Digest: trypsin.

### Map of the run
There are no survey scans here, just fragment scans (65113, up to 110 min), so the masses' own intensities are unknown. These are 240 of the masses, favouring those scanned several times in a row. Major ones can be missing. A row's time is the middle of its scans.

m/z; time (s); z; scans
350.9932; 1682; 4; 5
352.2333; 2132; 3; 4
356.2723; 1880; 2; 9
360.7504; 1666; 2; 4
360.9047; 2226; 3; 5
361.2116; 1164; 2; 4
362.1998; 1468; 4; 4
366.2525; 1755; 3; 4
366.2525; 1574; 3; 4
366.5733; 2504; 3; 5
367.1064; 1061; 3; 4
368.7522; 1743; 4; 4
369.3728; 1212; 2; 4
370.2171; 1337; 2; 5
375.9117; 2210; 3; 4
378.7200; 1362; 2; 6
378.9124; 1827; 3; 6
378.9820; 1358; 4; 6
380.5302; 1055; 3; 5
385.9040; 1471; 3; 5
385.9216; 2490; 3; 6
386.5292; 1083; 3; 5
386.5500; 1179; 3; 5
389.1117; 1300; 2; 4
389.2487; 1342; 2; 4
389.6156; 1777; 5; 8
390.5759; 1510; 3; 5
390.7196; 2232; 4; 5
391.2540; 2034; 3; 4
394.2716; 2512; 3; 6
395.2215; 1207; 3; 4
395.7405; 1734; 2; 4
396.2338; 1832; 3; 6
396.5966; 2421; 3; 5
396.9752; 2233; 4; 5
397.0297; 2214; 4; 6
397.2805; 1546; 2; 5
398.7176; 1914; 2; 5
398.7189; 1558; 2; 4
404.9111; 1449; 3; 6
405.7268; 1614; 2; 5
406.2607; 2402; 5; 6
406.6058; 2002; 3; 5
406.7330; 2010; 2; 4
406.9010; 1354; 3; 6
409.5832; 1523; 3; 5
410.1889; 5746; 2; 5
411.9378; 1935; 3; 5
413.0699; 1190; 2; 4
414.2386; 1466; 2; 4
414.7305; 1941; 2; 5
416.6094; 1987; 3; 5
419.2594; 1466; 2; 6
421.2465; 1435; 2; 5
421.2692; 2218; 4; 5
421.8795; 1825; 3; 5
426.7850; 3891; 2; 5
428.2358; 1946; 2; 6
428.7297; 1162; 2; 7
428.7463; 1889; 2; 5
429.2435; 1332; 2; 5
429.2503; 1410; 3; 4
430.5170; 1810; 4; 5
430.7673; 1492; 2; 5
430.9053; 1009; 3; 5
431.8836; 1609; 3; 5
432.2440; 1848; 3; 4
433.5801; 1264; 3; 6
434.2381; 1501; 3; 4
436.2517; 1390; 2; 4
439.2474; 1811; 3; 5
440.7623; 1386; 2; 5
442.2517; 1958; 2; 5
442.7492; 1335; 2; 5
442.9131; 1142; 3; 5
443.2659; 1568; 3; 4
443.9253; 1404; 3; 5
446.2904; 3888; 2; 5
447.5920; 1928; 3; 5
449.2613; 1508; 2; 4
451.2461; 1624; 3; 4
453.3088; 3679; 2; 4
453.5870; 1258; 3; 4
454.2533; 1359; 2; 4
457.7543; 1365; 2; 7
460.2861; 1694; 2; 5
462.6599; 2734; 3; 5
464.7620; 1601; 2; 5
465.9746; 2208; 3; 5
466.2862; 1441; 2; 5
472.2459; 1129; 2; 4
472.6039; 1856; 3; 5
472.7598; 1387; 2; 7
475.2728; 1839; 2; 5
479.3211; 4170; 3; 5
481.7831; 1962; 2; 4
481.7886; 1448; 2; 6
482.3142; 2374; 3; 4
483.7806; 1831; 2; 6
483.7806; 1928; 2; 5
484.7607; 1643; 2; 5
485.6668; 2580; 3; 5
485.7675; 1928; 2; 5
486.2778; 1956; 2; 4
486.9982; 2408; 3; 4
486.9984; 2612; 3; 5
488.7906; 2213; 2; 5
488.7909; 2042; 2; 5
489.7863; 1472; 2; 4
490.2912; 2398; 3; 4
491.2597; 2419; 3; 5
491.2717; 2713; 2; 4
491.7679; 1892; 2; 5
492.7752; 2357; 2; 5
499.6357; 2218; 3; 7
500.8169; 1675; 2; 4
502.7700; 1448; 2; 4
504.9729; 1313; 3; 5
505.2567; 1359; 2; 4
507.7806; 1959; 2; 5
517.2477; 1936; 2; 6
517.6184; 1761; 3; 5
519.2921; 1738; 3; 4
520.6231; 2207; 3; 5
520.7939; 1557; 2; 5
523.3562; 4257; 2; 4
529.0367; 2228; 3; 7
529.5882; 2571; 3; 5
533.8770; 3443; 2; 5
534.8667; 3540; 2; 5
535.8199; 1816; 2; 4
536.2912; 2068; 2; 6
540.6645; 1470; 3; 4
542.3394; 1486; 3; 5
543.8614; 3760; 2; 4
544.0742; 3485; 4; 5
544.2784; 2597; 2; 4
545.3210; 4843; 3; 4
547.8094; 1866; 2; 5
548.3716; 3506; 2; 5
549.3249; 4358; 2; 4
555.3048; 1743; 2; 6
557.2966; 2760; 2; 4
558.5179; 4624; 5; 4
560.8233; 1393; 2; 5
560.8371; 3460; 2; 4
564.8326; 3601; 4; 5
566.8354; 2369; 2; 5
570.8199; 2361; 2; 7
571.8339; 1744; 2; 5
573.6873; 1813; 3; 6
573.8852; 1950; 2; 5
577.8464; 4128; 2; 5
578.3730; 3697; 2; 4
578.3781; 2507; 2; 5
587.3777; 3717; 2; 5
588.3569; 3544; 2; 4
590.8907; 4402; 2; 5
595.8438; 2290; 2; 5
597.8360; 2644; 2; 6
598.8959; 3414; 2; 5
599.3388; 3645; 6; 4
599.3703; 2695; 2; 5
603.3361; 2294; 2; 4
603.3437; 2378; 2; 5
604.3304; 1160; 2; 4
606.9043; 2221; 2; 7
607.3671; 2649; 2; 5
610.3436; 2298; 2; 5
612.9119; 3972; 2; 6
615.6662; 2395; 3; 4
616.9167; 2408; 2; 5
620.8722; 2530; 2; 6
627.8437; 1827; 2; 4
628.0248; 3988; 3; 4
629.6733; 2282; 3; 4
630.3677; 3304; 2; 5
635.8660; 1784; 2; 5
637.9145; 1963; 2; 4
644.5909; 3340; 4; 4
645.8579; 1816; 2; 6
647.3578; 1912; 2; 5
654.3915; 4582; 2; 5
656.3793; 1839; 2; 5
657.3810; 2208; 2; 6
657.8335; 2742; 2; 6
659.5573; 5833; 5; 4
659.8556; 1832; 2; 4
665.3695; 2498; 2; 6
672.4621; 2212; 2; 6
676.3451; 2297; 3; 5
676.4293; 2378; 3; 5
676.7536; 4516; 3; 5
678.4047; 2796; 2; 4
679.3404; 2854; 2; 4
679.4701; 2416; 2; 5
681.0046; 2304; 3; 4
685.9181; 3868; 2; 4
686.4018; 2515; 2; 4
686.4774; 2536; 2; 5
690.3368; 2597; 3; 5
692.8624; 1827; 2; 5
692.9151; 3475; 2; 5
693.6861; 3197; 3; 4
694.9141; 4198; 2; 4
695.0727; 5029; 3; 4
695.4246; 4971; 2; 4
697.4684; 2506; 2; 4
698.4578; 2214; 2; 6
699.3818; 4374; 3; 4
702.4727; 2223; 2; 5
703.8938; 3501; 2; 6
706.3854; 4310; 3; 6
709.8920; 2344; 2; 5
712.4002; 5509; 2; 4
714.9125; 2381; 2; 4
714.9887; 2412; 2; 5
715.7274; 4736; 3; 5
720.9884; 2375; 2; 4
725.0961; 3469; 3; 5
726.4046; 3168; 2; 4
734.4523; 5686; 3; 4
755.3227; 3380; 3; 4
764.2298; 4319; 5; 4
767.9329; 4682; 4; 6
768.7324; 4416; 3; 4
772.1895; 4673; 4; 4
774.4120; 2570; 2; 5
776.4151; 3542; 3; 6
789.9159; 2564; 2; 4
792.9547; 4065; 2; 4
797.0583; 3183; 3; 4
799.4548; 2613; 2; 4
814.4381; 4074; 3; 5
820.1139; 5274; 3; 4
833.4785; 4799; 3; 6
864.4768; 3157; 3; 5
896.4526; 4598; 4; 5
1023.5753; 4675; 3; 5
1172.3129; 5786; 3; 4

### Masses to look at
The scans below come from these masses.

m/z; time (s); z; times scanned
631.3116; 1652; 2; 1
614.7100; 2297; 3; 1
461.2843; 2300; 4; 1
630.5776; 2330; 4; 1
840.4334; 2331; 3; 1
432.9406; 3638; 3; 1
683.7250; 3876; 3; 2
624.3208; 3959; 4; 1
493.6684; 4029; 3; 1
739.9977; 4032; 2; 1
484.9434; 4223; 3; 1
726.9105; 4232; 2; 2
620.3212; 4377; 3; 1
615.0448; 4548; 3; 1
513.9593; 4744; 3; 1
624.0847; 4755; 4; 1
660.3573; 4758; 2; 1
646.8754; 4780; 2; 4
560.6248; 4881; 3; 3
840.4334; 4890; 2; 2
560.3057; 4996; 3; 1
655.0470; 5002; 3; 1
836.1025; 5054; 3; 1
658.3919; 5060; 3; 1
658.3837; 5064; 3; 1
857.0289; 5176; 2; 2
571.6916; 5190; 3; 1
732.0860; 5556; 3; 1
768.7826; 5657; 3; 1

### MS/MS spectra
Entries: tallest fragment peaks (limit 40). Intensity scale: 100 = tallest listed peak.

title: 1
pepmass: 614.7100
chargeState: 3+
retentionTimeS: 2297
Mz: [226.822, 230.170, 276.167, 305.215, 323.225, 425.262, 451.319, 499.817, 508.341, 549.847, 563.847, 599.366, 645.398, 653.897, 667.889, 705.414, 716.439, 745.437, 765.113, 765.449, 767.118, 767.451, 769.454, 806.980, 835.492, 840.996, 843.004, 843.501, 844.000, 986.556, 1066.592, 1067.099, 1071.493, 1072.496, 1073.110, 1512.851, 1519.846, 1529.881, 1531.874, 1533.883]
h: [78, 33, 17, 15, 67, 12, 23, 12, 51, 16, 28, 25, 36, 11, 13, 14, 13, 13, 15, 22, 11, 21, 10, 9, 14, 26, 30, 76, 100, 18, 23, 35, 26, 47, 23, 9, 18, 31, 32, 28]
Fragment matches:
mz,ion
451.319,y(1) +K[TMTpro]
508.341,y(2) +G
645.398,y(3) +H
716.439,y(4) +A
499.817,b(3)^2 +[TMTpro]-K[TMTpro]FN
563.847,b(4)^2 +Q
599.366,b(5)^2 +A
667.889,b(6)^2 +H
305.215,tag ion
Proposed sequence: [TMTpro]-K[TMTpro]FNQAHGK[TMTpro] (99%)

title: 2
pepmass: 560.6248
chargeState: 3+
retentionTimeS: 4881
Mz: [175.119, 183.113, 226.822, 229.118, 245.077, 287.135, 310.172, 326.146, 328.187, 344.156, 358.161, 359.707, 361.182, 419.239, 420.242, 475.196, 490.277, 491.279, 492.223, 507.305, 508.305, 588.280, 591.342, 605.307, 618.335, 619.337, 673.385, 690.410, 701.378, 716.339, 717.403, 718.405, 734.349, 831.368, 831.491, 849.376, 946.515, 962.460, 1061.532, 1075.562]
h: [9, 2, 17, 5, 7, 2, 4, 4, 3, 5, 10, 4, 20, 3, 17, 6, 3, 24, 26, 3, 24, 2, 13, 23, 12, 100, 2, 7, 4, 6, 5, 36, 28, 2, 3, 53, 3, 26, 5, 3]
Fragment matches:
mz,ion
175.119,y(1) +R
361.182,y(3) +GE
492.223,y(4) +M
605.307,y(5) +L
734.349,y(6) +E
849.376,y(7) +D
962.460,y(8) +L
1061.532,y(9) +V
420.242,b(1) +[TMTpro]-D
491.279,b(2) +A
619.337,b(3) +Q
718.405,b(4) +V
831.491,b(5) +L
946.515,b(6) +D
1075.562,b(7) +E
287.135,y(2)-NH3
344.156,y(3)-NH3
475.196,y(4)-NH3
588.280,y(5)-NH3
716.339,y(6)-H2O
831.368,y(7)-H2O
701.378,b(4)-NH3
591.342,a(3)
690.410,a(4)
229.118,LD internal
245.077,DE internal
328.187,VLD internal
358.161,LDE internal
Proposed sequence: [TMTpro]-DAQVLDELMGER (99%)

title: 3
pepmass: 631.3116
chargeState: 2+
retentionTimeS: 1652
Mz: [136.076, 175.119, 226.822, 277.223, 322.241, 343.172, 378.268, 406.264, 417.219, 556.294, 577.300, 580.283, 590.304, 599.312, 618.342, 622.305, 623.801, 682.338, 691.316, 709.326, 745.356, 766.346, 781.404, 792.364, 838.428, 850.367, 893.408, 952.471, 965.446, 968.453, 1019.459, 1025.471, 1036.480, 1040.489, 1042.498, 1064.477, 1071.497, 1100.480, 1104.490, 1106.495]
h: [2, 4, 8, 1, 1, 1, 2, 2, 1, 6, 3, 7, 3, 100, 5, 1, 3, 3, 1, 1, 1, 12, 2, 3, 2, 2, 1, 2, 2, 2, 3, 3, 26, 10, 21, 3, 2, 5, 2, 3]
Fragment matches:
mz,ion
175.119,y(1) +R
417.219,y(4) +GNA
580.283,y(5) +Y
709.326,y(6) +E
406.264,b(1) +[TMTpro]-T
682.338,b(3) +M[Oxidation]E
343.172,y(3)-NH3
691.316,y(6)-H2O
792.364,y(7)-CH4SO
618.342,b(3)-CH4SO
781.404,b(4)-CH4SO
838.428,b(5)-CH4SO
952.471,b(6)-CH4SO
378.268,a(1)
599.312,p-CH4SO^2
622.305,p-H2O^2
136.076,imm Y
Proposed sequence: [TMTpro]-TM[Oxidation]EYGNAR (90%)

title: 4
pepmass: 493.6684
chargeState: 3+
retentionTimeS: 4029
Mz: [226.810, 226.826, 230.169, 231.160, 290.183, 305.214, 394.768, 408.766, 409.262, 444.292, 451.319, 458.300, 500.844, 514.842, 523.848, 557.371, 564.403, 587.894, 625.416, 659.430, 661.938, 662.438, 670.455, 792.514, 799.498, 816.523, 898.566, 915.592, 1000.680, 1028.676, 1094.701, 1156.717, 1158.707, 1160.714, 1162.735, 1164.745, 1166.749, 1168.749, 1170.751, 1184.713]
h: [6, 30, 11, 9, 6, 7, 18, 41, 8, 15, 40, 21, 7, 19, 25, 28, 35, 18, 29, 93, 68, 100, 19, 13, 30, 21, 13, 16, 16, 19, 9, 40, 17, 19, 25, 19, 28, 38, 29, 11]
Fragment matches:
mz,ion
451.319,y(1) +K[TMTpro]
564.403,y(2) +L
792.514,y(4) +EV
231.160,b(1)^2 +[TMTpro]-R
816.523,b(4) +LIE
408.766,b(4)^2
915.592,b(5) +V
458.300,b(5)^2
1028.676,b(6) +L
514.842,b(6)^2
444.292,y(5)-H2O^2
500.844,y(6)-H2O^2
557.371,b(2)-NH3
670.455,b(3)-NH3
799.498,b(4)-NH3
898.566,b(5)-NH3
1000.680,a(6)
305.214,tag ion
Proposed sequence: [TMTpro]-RLIEVLK[TMTpro] (85%); or [TMTpro]-RILEVLK[TMTpro] (10%)
Mass alone cannot separate the I and L versions.

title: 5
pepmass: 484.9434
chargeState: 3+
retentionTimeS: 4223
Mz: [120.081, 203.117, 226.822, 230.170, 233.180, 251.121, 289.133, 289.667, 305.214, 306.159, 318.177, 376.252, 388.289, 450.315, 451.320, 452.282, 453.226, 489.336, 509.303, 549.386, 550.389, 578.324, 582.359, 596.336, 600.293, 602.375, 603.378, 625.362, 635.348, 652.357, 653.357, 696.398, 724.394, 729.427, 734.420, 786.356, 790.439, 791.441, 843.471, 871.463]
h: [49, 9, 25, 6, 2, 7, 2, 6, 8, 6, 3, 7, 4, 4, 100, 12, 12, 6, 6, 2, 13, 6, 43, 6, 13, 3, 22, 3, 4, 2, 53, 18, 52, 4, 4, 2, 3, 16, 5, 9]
Fragment matches:
mz,ion
451.320,y(1) +K[TMTpro]
582.359,y(2) +M
729.427,y(3) +F
452.282,b(1) +[TMTpro]-F
509.303,b(2) +G
596.336,b(3) +S
653.357,b(4) +G
724.394,b(5) +A
871.463,b(6) +F
578.324,b(3)-H2O
635.348,b(4)-H2O
625.362,a(4)
696.398,a(5)
843.471,a(6)
120.081,imm F
305.214,tag ion
Proposed sequence: [TMTpro]-FGSGAFMK[TMTpro] (99%)

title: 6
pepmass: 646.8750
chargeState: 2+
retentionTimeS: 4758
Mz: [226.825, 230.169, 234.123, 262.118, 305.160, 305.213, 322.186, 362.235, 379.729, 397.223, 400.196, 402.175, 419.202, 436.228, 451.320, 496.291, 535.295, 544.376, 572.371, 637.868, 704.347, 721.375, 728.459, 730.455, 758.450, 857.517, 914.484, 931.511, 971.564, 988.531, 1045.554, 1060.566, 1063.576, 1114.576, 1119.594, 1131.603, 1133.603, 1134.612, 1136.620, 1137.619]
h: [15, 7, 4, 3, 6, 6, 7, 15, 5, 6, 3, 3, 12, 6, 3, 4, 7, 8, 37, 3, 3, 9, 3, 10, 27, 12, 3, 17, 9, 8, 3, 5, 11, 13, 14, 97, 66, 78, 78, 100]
Fragment matches:
mz,ion
322.186,y(2) +FR
436.228,y(3) +N
535.295,y(4) +V
721.375,y(5) +W
931.511,y(7) +PL
362.235,b(1) +[TMTpro]-G
572.371,b(3) +PL
758.450,b(4) +W
857.517,b(5) +V
971.564,b(6) +N
305.160,y(2)-NH3
419.202,y(3)-NH3
704.347,y(5)-NH3
914.484,y(7)-NH3
544.376,a(3)
730.455,a(4)
637.868,p-H2O^2
397.223,PLW internal
400.196,WVN internal
496.291,PLWV internal
305.213,tag ion
Proposed sequence: [TMTpro]-GPLWVNFR (99%)

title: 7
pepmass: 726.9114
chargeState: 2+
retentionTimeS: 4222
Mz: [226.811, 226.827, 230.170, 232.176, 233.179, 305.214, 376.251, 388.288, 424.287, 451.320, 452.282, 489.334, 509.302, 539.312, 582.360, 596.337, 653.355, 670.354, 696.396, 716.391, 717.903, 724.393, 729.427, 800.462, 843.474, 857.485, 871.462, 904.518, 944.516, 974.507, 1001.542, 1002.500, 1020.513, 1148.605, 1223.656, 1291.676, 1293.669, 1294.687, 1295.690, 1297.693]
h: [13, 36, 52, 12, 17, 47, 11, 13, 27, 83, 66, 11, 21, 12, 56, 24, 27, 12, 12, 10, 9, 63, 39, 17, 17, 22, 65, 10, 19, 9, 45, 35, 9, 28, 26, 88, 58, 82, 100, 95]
The same neutral mass as scan 5, in a different charge state and at about the same time. Shared peaks include scan 5's b(2), b(3), b(4), b(5), b(6), y(1), y(2) and y(3).
Fragment matches:
mz,ion
451.320,y(1) +K[TMTpro]
582.360,y(2) +M
729.427,y(3) +F
800.462,y(4) +A
857.485,y(5) +G
944.516,y(6) +S
1001.542,y(7) +G
452.282,b(1) +[TMTpro]-F
509.302,b(2) +G
596.337,b(3) +S
653.355,b(4) +G
724.393,b(5) +A
871.462,b(6) +F
1002.500,b(7) +M
424.287,a(1)
696.396,a(5)
974.507,a(7)
717.903,p-H2O^2
305.214,tag ion
Proposed sequence: [TMTpro]-FGSGAFMK[TMTpro] (99%)

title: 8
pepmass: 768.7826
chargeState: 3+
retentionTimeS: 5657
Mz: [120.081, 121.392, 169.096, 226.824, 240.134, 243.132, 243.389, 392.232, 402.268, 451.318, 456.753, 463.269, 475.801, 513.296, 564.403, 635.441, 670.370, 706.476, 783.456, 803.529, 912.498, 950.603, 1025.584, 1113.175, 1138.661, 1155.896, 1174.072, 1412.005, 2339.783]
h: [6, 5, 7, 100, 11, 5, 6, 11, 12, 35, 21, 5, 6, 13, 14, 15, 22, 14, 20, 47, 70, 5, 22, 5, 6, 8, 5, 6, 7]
Fragment matches:
mz,ion
451.318,y(1) +K[TMTpro]
564.403,y(2) +L
635.441,y(3) +A
706.476,y(4) +A
803.529,y(5) +P
402.268,y(5)^2
950.603,y(6) +F
475.801,y(6)^2
670.370,b(3) +[TMTpro]-TTY
783.456,b(4) +L
912.498,b(5) +E
1025.584,b(6) +L
1138.661,b(7) +L
169.096,PA internal
240.134,PAA internal
243.132,LE internal
120.081,imm F
Proposed sequence: [TMTpro]-TTYLELLSEFPAALK[TMTpro] (99%)

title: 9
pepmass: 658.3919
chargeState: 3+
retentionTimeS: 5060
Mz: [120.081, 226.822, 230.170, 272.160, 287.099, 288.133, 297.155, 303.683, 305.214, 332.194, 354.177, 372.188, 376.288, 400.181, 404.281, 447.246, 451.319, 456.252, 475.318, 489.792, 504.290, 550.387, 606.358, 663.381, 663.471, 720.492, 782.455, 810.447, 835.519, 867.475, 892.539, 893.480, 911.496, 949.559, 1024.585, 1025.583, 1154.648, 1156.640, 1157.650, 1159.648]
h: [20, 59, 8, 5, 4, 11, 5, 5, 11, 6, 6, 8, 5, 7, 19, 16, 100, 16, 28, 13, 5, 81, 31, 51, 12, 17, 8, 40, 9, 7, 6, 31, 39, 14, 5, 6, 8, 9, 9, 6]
Fragment matches:
mz,ion
451.319,y(1) +K[TMTpro]
550.387,y(2) +V
663.471,y(3) +L
720.492,y(4) +G
835.519,y(5) +N[Deamidated]
892.539,y(6) +G
949.559,y(7) +G
404.281,b(1) +[TMTpro]-V
475.318,b(2) +A
606.358,b(3) +M
663.381,b(4) +G
810.447,b(5) +F
911.496,b(6) +T
1024.585,b(7) +I
893.480,b(6)-H2O
376.288,a(1)
782.455,a(5)
272.160,TIG internal
287.099,GGN[Deamidated]G internal
120.081,imm F
305.214,tag ion
1025.583,b(7) iso1
Proposed sequence: [TMTpro]-VAMGFTIGGN[Deamidated]GLVK[TMTpro] (85%)

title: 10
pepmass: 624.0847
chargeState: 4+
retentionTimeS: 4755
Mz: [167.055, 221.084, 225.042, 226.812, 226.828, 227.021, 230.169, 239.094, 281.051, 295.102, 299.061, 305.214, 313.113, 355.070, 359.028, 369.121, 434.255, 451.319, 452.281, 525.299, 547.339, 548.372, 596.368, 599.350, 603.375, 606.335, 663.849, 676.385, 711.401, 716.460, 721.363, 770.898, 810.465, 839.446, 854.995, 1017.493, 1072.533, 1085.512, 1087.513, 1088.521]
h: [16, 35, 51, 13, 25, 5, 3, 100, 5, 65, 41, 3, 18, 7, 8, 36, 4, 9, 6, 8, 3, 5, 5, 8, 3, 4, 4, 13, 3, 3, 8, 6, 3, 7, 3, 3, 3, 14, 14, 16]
Fragment matches:
mz,ion
451.319,y(1) +K[TMTpro]
606.335,y(7)^2
663.849,y(8)^2 +D
721.363,y(9)^2 +D
770.898,y(10)^2 +V
434.255,b(1) +[TMTpro]-E
547.339,b(2) +I
676.385,b(3) +E
839.446,b(4) +Y
305.214,tag ion
Proposed sequence: [TMTpro]-EIEYLVDDNRVFDEK[TMTpro] selected as M+1 (90%)

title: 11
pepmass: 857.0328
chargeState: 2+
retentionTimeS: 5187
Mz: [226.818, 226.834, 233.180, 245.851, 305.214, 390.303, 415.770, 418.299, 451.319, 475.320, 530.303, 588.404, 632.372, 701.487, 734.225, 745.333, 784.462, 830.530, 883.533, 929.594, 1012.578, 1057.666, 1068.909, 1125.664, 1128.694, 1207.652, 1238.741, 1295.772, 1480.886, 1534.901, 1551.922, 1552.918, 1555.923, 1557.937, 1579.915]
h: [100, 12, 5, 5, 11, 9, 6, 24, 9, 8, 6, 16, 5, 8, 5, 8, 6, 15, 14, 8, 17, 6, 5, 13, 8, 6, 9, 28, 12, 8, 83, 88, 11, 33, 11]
Fragment matches:
mz,ion
784.462,y(7)
883.533,y(8) +V
1012.578,y(9) +E
1125.664,y(10) +I
1238.741,y(11) +L
1295.772,y(12) +G
418.299,b(1) +[TMTpro]-L
475.320,b(2) +G
588.404,b(3) +L
701.487,b(4) +I
830.530,b(5) +E
929.594,b(6) +V
1057.666,b(7) +Q
1128.694,b(8) +A
390.303,a(1)
305.214,tag ion
Proposed sequence: [TMTpro]-LGLIEVQAPILSR (99%)

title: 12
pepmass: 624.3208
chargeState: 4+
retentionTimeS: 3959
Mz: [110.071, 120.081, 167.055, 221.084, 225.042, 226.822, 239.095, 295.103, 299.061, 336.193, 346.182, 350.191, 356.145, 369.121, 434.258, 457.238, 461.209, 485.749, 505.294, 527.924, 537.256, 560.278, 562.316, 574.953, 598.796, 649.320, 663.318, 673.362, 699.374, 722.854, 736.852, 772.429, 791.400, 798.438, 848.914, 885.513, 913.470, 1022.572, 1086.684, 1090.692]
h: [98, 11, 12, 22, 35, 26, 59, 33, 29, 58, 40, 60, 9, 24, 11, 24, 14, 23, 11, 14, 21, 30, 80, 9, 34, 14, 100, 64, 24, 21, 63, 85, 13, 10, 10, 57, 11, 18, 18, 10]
Fragment matches:
mz,ion
346.182,y(3) +NGR
461.209,y(4) +D
560.278,y(5) +V
673.362,y(6) +I
772.429,y(7) +V
885.513,y(8) +L
1022.572,y(9) +H
791.400,y(14)^2
848.914,y(15)^2 +D
434.258,b(1) +[TMTpro]-E
505.294,b(2) +A
562.316,b(3) +G
699.374,b(4) +H
350.191,b(4)^2
798.438,b(5) +V
913.470,b(6) +D
457.238,b(6)^2
485.749,b(7)^2 +G
598.796,b(9)^2 +PE
663.318,b(10)^2 +E
736.852,b(11)^2 +F
537.256,b(12)^3 +H
574.953,b(13)^3 +L
356.145,PEE internal
110.071,imm H
120.081,imm F
Proposed sequence: [TMTpro]-EAGHVDGPEEFHLVIVDNGR (99%)

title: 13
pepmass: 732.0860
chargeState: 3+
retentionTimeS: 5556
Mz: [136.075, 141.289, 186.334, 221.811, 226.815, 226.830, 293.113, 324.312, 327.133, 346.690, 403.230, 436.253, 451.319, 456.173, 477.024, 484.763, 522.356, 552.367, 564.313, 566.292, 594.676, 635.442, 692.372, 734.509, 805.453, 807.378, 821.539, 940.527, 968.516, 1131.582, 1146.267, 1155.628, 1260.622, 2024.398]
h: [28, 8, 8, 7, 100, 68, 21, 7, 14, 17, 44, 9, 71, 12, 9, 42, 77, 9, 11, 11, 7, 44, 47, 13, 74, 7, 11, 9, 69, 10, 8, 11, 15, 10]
Fragment matches:
mz,ion
451.319,y(1) +K[TMTpro]
522.356,y(2) +A
635.442,y(3) +L
734.509,y(4) +V
821.539,y(5) +S
436.253,b(1) +[TMTpro]-M
564.313,b(2) +Q
692.372,b(3) +Q
805.453,b(4) +L
968.516,b(5) +Y
1131.582,b(6) +Y
1260.622,b(7) +E
940.527,a(5)
293.113,YE internal
327.133,YY internal
456.173,YYE internal
136.075,imm Y
Proposed sequence: [TMTpro]-MQQLYYELSVLAK[TMTpro] (99%)

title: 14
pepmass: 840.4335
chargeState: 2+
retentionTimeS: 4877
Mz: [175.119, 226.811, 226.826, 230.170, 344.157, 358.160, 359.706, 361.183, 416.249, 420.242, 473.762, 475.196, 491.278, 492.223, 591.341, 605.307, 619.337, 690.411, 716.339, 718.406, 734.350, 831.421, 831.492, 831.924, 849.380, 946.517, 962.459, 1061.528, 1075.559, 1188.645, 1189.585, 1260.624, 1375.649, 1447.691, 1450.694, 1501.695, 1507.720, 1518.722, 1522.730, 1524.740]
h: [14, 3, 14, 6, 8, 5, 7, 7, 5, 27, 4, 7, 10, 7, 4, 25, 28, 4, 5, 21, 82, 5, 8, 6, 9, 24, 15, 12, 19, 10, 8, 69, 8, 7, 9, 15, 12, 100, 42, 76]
The same neutral mass as scan 2, at another charge and at about the same time. Shared peaks include scan 2's y(1), y(3), y(4), y(5), y(6), y(7), y(8) and y(9).
Fragment matches:
mz,ion
175.119,y(1) +R
361.183,y(3) +GE
492.223,y(4) +M
605.307,y(5) +L
734.350,y(6) +E
849.380,y(7) +D
962.459,y(8) +L
1061.528,y(9) +V
1189.585,y(10) +Q
1260.624,y(11) +A
420.242,b(1) +[TMTpro]-D
491.278,b(2) +A
619.337,b(3) +Q
718.406,b(4) +V
831.492,b(5) +L
946.517,b(6) +D
1075.559,b(7) +E
1188.645,b(8) +L
344.157,y(3)-NH3
475.196,y(4)-NH3
716.339,y(6)-H2O
591.341,a(3)
690.411,a(4)
831.421,p-H2O^2
831.924,p-NH3^2
358.160,LDE internal
Proposed sequence: [TMTpro]-DAQVLDELMGER (99%)

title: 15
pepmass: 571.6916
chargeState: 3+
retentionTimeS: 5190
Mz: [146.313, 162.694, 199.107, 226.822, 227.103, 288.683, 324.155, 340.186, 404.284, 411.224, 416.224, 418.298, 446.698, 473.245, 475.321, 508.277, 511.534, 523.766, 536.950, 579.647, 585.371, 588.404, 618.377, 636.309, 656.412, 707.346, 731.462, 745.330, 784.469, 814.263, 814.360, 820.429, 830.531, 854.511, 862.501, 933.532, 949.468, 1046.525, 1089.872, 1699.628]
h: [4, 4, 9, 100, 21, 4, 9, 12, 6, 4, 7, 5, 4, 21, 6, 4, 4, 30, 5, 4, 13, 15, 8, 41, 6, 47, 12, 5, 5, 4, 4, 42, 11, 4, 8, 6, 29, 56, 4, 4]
Same neutral mass as scan 11, in a different charge state and at about the same time. The peaks in common include that scan's b(1), b(2), b(3), b(5) and y(7).
Fragment matches:
mz,ion
585.371,y(5)
656.412,y(6) +A
784.469,y(7) +Q
418.298,b(1) +[TMTpro]-L
475.321,b(2) +G
588.404,b(3) +L
830.531,b(5) +IE
Proposed sequence: [TMTpro]-LGLIEVQAPILSR (90%)

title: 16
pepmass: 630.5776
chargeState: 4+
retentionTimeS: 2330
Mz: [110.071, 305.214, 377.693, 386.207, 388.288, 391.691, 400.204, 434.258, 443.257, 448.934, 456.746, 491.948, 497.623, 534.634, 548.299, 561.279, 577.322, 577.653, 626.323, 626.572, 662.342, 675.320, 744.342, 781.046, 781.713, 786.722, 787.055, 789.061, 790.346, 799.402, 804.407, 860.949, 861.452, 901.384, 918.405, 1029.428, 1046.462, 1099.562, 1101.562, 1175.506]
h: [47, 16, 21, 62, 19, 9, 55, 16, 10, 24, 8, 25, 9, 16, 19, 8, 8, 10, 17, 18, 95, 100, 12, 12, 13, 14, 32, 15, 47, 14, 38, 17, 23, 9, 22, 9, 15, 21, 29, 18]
Fragment matches:
mz,ion
675.320,y(5)
790.346,y(6) +N[Deamidated]
918.405,y(7) +Q
1046.462,y(8) +Q
1175.506,y(9) +E
804.407,y(10)^2 +K[TMTpro]
860.949,y(11)^2 +L
434.258,b(1) +[TMTpro]-E
548.299,b(2) +N
662.342,b(3) +N
799.402,b(4) +H
400.204,b(4)^2
456.746,b(5)^2 +L
448.934,b(6)^3 +K[TMTpro]
491.948,b(7)^3 +E
534.634,b(8)^3 +Q
577.322,b(9)^3 +Q
901.384,y(7)-NH3
1029.428,y(8)-NH3
391.691,b(4)-NH3^2
1099.562,b(13)-H2O^2
626.323,p-NH3^4
110.071,imm H
305.214,tag ion
577.653,b(9)^3 iso1
626.572,p-NH3^4 iso1
861.452,y(11)^2 iso1
Proposed sequence: [TMTpro]-ENNHLK[TMTpro]EQQN[Deamidated]GWQER (99%)

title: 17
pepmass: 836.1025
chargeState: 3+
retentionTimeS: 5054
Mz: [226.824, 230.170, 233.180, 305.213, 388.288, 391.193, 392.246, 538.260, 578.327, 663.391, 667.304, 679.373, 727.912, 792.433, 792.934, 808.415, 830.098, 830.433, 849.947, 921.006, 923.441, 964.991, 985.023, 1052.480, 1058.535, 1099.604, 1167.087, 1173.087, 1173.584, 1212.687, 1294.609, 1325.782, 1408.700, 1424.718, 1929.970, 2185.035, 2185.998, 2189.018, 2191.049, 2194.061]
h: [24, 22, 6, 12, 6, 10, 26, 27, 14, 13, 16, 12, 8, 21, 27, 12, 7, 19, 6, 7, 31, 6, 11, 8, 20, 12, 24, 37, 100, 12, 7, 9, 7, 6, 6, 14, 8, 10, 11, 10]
Fragment matches:
mz,ion
391.193,y(3) +SER
538.260,y(4) +F
667.304,y(5) +E
1099.604,y(6) +K[TMTpro]
1212.687,y(7) +L
1325.782,y(8) +L
663.391,y(8)^2
727.912,y(9)^2 +E
792.433,y(10)^2 +E
849.947,y(11)^2 +D
964.991,y(13)^2 +TE
392.246,b(1) +[TMTpro]-S
578.327,b(2) +W
679.373,b(3) +T
808.415,b(4) +E
923.441,b(5) +D
1052.480,b(6) +E
1294.609,b(8) +EL
985.023,b(11)^2 +LK[TMTpro]E
830.098,p-H2O^3
830.433,p-NH3^3
305.213,tag ion
792.934,y(10)^2 iso1
Proposed sequence: [TMTpro]-SWTEDEELLK[TMTpro]EFSER (99%)

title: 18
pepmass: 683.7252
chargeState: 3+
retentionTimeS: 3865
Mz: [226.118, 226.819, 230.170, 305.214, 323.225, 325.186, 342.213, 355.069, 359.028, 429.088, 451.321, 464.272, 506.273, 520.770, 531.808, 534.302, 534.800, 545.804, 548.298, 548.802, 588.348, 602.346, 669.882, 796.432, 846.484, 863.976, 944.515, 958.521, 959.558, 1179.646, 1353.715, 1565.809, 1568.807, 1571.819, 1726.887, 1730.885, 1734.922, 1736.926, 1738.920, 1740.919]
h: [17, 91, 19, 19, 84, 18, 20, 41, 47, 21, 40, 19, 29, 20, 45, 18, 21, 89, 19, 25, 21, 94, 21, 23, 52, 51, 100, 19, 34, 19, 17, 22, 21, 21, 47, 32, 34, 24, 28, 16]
Fragment matches: no ion series assigned
Proposed sequence: no reliable match

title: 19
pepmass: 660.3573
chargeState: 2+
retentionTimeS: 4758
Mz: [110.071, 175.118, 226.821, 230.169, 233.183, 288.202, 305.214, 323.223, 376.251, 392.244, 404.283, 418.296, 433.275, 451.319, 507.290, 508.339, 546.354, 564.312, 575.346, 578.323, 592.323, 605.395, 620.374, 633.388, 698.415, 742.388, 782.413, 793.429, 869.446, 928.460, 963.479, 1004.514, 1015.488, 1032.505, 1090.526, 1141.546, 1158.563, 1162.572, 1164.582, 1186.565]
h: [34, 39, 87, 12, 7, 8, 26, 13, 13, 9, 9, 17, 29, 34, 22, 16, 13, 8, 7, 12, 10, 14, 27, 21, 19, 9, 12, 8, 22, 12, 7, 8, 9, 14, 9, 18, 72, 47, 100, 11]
Fragment matches:
mz,ion
175.118,y(1) +R
288.202,y(2) +L
742.388,y(6)
928.460,y(7) +W
392.244,b(1) +[TMTpro]-S
578.323,b(2) +W
782.413,b(4) +FG
869.446,b(5) +S
1032.505,b(6) +Y
1004.514,a(6)
305.214,tag ion
Proposed sequence: [TMTpro]-SWFGSYLR (99%)

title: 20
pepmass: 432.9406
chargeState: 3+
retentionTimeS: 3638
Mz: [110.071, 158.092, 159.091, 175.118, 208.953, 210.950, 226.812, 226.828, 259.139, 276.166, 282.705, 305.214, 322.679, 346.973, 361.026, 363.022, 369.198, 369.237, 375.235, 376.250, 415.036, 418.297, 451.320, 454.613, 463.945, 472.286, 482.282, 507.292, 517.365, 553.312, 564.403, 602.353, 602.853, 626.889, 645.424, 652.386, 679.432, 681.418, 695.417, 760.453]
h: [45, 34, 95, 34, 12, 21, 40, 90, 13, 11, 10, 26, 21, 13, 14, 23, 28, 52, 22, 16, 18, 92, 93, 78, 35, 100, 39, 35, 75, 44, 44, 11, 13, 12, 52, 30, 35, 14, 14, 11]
Fragment matches:
mz,ion
175.118,y(1) +R
369.198,y(3) +GH
482.282,y(4) +L
652.386,y(6) +VA
418.297,b(1) +[TMTpro]-L
517.365,b(2) +V
645.424,b(3) +Q
158.092,y(1)-NH3
110.071,imm H
305.214,tag ion
Proposed sequence: [TMTpro]-LVQVALGHR (99%)

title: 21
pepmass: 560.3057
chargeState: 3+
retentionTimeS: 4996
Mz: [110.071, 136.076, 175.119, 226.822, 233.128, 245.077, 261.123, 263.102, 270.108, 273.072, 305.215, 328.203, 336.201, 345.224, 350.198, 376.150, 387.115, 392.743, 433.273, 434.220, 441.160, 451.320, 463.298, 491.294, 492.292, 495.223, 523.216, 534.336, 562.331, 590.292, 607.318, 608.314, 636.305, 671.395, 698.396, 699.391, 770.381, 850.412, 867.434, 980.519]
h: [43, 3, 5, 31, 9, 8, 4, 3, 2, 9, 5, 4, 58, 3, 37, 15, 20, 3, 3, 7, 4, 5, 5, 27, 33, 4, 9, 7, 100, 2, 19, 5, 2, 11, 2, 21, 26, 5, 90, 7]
Fragment matches:
mz,ion
175.119,y(1) +R
345.224,y(3) +LG
492.292,y(4) +F
607.318,y(5) +D
770.381,y(6) +Y
867.434,y(7) +P
434.220,y(7)^2
980.519,y(8) +L
491.294,b(1) +[TMTpro]-W
562.331,b(2) +A
699.391,b(3) +H
350.198,b(3)^2
590.292,y(5)-NH3
850.412,y(7)-NH3
463.298,a(1)
534.336,a(2)
671.395,a(3)
233.128,PY-CO internal
261.123,PY internal
263.102,DF internal
376.150,PYD internal
523.216,PYDF internal
636.305,PYDFL internal
110.071,imm H
136.076,imm Y
305.215,tag ion
Proposed sequence: [TMTpro]-WAHLPYDFLGR (99%)

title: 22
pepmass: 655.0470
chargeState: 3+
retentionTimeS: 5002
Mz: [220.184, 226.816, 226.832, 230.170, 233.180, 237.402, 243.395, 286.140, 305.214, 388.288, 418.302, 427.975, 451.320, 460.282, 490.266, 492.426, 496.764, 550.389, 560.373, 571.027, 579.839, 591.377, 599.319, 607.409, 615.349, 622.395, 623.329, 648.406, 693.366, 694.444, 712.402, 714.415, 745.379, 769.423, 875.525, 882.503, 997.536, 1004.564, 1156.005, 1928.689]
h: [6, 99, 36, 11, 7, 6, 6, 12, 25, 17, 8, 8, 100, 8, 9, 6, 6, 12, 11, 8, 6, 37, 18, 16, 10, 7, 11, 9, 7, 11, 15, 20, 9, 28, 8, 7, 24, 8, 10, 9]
Fragment matches:
mz,ion
451.320,y(1) +K[TMTpro]
550.389,y(2) +V
607.409,y(3) +G
694.444,y(4) +S
599.319,b(2) +[TMTpro]-MY
712.402,b(3) +I
769.423,b(4) +G
882.503,b(5) +I
997.536,b(6) +D
286.140,GID internal
305.214,tag ion
Proposed sequence: [TMTpro]-MYIGIDLGTSGVK[TMTpro] selected as M+1 (99%)

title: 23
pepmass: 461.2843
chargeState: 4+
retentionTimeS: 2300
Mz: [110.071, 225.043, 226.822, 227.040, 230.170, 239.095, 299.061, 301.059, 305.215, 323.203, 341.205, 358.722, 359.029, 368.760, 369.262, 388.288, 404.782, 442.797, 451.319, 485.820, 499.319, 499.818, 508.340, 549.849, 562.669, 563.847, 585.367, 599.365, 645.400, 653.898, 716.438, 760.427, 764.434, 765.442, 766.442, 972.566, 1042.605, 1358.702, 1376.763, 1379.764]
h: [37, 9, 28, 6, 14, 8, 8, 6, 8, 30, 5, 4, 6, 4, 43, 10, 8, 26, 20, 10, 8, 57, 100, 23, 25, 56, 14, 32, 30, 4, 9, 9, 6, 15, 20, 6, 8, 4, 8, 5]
The same neutral mass as scan 1, at another charge and at about the same time. Recurring here: that scan's b(3)^2, b(4)^2, b(5)^2, y(1), y(2), y(3) and y(4).
Fragment matches:
mz,ion
451.319,y(1) +K[TMTpro]
508.340,y(2) +G
645.400,y(3) +H
323.203,y(3)^2
716.438,y(4) +A
358.722,y(4)^2
369.262,b(1)^2 +[TMTpro]-K[TMTpro]
442.797,b(2)^2 +F
499.818,b(3)^2 +N
563.847,b(4)^2 +Q
599.365,b(5)^2 +A
110.071,imm H
305.215,tag ion
Proposed sequence: [TMTpro]-K[TMTpro]FNQAHGK[TMTpro] (99%)

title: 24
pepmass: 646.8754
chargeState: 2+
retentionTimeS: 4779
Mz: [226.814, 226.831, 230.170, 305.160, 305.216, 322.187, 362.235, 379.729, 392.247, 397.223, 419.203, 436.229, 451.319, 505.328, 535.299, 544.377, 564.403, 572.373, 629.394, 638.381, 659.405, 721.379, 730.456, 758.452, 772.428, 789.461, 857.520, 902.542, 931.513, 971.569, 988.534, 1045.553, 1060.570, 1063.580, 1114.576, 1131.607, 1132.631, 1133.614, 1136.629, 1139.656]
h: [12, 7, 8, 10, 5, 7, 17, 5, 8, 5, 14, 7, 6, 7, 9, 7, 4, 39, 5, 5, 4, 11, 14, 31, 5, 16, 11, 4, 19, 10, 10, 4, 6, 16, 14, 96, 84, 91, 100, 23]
The same precursor as scan 6 and at about the same time. The peaks in common include scan 6's b(4), b(5), b(6), y(2), y(3), y(4), y(5) and y(7).
Fragment matches:
mz,ion
322.187,y(2) +FR
436.229,y(3) +N
535.299,y(4) +V
721.379,y(5) +W
931.513,y(7) +PL
362.235,b(1) +[TMTpro]-G
572.373,b(3) +PL
758.452,b(4) +W
857.520,b(5) +V
971.569,b(6) +N
305.160,y(2)-NH3
419.203,y(3)-NH3
544.377,a(3)
730.456,a(4)
397.223,PLW internal
305.216,tag ion
Proposed sequence: [TMTpro]-GPLWVNFR (99%)

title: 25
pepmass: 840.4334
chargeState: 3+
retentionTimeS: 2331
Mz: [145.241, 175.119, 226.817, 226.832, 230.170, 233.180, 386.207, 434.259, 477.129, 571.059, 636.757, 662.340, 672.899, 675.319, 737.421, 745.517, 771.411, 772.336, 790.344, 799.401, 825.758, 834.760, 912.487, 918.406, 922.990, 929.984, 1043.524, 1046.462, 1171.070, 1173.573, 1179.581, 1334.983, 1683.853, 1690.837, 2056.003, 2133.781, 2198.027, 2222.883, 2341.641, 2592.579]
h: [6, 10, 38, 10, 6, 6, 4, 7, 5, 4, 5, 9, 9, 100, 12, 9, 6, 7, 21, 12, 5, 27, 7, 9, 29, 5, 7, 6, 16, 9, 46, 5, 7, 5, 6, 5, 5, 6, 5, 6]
Same neutral mass as scan 16, at another charge and at about the same time. The peaks in common include that scan's b(1), b(3), b(4), y(5), y(6), y(7) and y(8).
Fragment matches:
mz,ion
175.119,y(1) +R
675.319,y(5)
790.344,y(6) +N[Deamidated]
918.406,y(7) +Q
1046.462,y(8) +Q
1043.524,y(14)^2
434.259,b(1) +[TMTpro]-E
662.340,b(3) +NN
799.401,b(4) +H
912.487,b(5) +L
672.899,b(6)^2 +K[TMTpro]
737.421,b(7)^2 +E
922.990,b(10)^2 +QQN[Deamidated]
772.336,y(6)-H2O
771.411,a(4)
834.760,p-NH3^3
Proposed sequence: [TMTpro]-ENNHLK[TMTpro]EQQN[Deamidated]GWQER (99%)

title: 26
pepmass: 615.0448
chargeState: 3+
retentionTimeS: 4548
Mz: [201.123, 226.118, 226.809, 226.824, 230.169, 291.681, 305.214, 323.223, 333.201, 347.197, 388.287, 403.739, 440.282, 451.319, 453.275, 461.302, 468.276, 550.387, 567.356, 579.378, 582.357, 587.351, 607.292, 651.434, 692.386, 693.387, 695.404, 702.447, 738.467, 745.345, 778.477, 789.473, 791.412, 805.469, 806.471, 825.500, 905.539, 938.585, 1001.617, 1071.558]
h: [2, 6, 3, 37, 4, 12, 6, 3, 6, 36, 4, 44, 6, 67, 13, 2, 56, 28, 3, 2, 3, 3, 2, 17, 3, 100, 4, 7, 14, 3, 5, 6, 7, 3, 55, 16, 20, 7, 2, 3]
Fragment matches:
mz,ion
451.319,y(1) +K[TMTpro]
550.387,y(2) +V
651.434,y(3) +T
738.467,y(4) +S
825.500,y(5) +S
938.585,y(6) +L
468.276,b(1) +[TMTpro]-Y
693.387,b(3) +PQ
806.471,b(4) +I
905.539,b(5) +V
567.356,y(8)-NH3^2
440.282,a(1)
778.477,a(4)
201.123,LS internal
226.118,PQ internal
305.214,tag ion
Proposed sequence: [TMTpro]-YPQIVLSSTVK[TMTpro] (99%)

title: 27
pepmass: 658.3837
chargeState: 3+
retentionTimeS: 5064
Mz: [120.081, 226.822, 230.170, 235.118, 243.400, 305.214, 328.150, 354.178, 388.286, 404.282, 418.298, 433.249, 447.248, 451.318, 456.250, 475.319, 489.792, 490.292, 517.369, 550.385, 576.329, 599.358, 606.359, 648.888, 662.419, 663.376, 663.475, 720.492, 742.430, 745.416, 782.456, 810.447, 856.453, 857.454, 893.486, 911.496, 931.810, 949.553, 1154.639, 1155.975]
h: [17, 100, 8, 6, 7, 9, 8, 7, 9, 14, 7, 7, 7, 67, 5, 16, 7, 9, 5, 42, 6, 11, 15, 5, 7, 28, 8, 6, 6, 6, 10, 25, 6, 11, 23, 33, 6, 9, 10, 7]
The same precursor as scan 9 and at about the same time. The peaks in common include that scan's b(4), b(5), b(6), y(1), y(2), y(3), y(4) and y(7).
Fragment matches:
mz,ion
451.318,y(1) +K[TMTpro]
550.385,y(2) +V
663.475,y(3) +L
720.492,y(4) +G
949.553,y(7) +GGN[Deamidated]
404.282,b(1) +[TMTpro]-V
475.319,b(2) +A
606.359,b(3) +M
663.376,b(4) +G
810.447,b(5) +F
911.496,b(6) +T
893.486,b(6)-H2O
782.456,a(5)
120.081,imm F
305.214,tag ion
Proposed sequence: [TMTpro]-VAMGFTIGGN[Deamidated]GLVK[TMTpro] (90%)

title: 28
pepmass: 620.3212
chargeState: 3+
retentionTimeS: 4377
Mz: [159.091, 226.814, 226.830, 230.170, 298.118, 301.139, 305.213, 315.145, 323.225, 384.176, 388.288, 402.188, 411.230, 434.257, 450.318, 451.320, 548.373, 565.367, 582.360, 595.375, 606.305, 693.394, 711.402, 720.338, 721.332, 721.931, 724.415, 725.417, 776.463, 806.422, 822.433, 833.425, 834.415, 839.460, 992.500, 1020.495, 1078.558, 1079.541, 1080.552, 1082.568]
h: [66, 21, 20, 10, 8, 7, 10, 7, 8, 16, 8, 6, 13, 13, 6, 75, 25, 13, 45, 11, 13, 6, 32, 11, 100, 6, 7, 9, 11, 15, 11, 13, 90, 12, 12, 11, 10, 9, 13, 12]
Fragment matches:
mz,ion
451.320,y(1) +K[TMTpro]
582.360,y(2) +M
711.402,y(3) +E
839.460,y(4) +Q
434.257,b(1) +[TMTpro]-E
606.305,b(3) +GN[Deamidated]
721.332,b(4) +D
834.415,b(5) +L
1020.495,b(6) +W
693.394,y(3)-H2O
822.433,y(4)-NH3
411.230,y(4)-H2O^2
806.422,a(5)
992.500,a(6)
315.145,WQ internal
159.091,imm W
305.213,tag ion
Proposed sequence: [TMTpro]-EGN[Deamidated]DLWQEMK[TMTpro] (98%)

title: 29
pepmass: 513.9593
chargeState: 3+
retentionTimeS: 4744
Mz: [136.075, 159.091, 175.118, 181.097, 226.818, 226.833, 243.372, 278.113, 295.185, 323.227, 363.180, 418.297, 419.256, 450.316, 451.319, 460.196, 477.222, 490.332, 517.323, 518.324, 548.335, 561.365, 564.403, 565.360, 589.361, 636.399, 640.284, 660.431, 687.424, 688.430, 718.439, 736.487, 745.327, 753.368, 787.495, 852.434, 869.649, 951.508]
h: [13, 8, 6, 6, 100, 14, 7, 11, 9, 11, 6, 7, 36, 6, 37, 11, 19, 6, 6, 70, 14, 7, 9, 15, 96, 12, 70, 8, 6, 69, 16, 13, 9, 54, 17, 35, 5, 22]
Fragment matches:
mz,ion
175.118,y(1) +R
363.180,y(3) +MG
477.222,y(4) +N
640.284,y(5) +Y
753.368,y(6) +L
852.434,y(7) +V
951.508,y(8) +V
419.256,b(1) +[TMTpro]-N
518.324,b(2) +V
589.361,b(3) +A
688.430,b(4) +V
787.495,b(5) +V
460.196,y(4)-NH3
490.332,a(2)
561.365,a(3)
660.431,a(4)
278.113,YN internal
136.075,imm Y
Proposed sequence: [TMTpro]-NVAVVLYNMGR (99%)

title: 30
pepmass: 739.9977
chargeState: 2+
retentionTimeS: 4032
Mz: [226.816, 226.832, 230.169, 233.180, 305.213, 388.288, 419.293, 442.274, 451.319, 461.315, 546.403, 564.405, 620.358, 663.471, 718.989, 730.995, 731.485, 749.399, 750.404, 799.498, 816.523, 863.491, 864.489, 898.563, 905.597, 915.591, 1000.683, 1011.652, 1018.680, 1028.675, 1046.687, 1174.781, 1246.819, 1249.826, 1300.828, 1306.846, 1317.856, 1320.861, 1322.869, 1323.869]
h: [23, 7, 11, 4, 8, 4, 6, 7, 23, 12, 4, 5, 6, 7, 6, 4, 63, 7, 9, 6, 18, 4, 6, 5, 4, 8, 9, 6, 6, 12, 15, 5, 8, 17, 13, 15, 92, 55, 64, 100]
Same neutral mass as scan 4, in a different charge state and at about the same time. The peaks in common include that scan's b(4), b(5), b(6), y(1) and y(2).
Fragment matches:
mz,ion
451.319,y(1) +K[TMTpro]
564.405,y(2) +L
663.471,y(3) +V
905.597,y(5) +IE
1018.680,y(6) +L
461.315,b(1) +[TMTpro]-R
816.523,b(4) +LIE
915.591,b(5) +V
1028.675,b(6) +L
799.498,b(4)-NH3
898.563,b(5)-NH3
1011.652,b(6)-NH3
546.403,a(2)
1000.683,a(6)
730.995,p-H2O^2
731.485,p-NH3^2
305.213,tag ion
Proposed sequence: [TMTpro]-RLIEVLK[TMTpro] (85%); or [TMTpro]-RILEVLK[TMTpro] (10%)
Mass alone cannot separate the I and L versions.

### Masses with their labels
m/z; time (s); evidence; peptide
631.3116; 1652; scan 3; [TMTpro]-TM[Oxidation]EYGNAR
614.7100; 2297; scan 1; [TMTpro]-K[TMTpro]FNQAHGK[TMTpro]
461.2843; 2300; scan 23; [TMTpro]-K[TMTpro]FNQAHGK[TMTpro]
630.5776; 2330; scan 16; [TMTpro]-ENNHLK[TMTpro]EQQN[Deamidated]GWQER
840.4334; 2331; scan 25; [TMTpro]-ENNHLK[TMTpro]EQQN[Deamidated]GWQER
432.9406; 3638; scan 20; [TMTpro]-LVQVALGHR
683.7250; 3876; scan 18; unknown
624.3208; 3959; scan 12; [TMTpro]-EAGHVDGPEEFHLVIVDNGR
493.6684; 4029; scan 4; [TMTpro]-RLIEVLK[TMTpro]
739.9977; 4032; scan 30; [TMTpro]-RLIEVLK[TMTpro]
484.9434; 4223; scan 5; [TMTpro]-FGSGAFMK[TMTpro]
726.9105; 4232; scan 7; [TMTpro]-FGSGAFMK[TMTpro]
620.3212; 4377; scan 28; [TMTpro]-EGN[Deamidated]DLWQEMK[TMTpro]
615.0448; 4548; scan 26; [TMTpro]-YPQIVLSSTVK[TMTpro]
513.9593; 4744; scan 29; [TMTpro]-NVAVVLYNMGR
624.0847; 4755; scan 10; [TMTpro]-EIEYLVDDNRVFDEK[TMTpro] selected as M+1
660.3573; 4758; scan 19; [TMTpro]-SWFGSYLR
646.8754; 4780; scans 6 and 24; [TMTpro]-GPLWVNFR
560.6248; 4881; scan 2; [TMTpro]-DAQVLDELMGER
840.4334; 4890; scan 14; [TMTpro]-DAQVLDELMGER
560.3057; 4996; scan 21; [TMTpro]-WAHLPYDFLGR
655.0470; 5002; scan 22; [TMTpro]-MYIGIDLGTSGVK[TMTpro] selected as M+1
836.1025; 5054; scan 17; [TMTpro]-SWTEDEELLK[TMTpro]EFSER
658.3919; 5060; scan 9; [TMTpro]-VAMGFTIGGN[Deamidated]GLVK[TMTpro]
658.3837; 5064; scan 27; [TMTpro]-VAMGFTIGGN[Deamidated]GLVK[TMTpro]
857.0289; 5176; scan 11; [TMTpro]-LGLIEVQAPILSR
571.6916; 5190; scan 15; [TMTpro]-LGLIEVQAPILSR
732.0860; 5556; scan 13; [TMTpro]-MQQLYYELSVLAK[TMTpro]
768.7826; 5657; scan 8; [TMTpro]-TTYLELLSEFPAALK[TMTpro]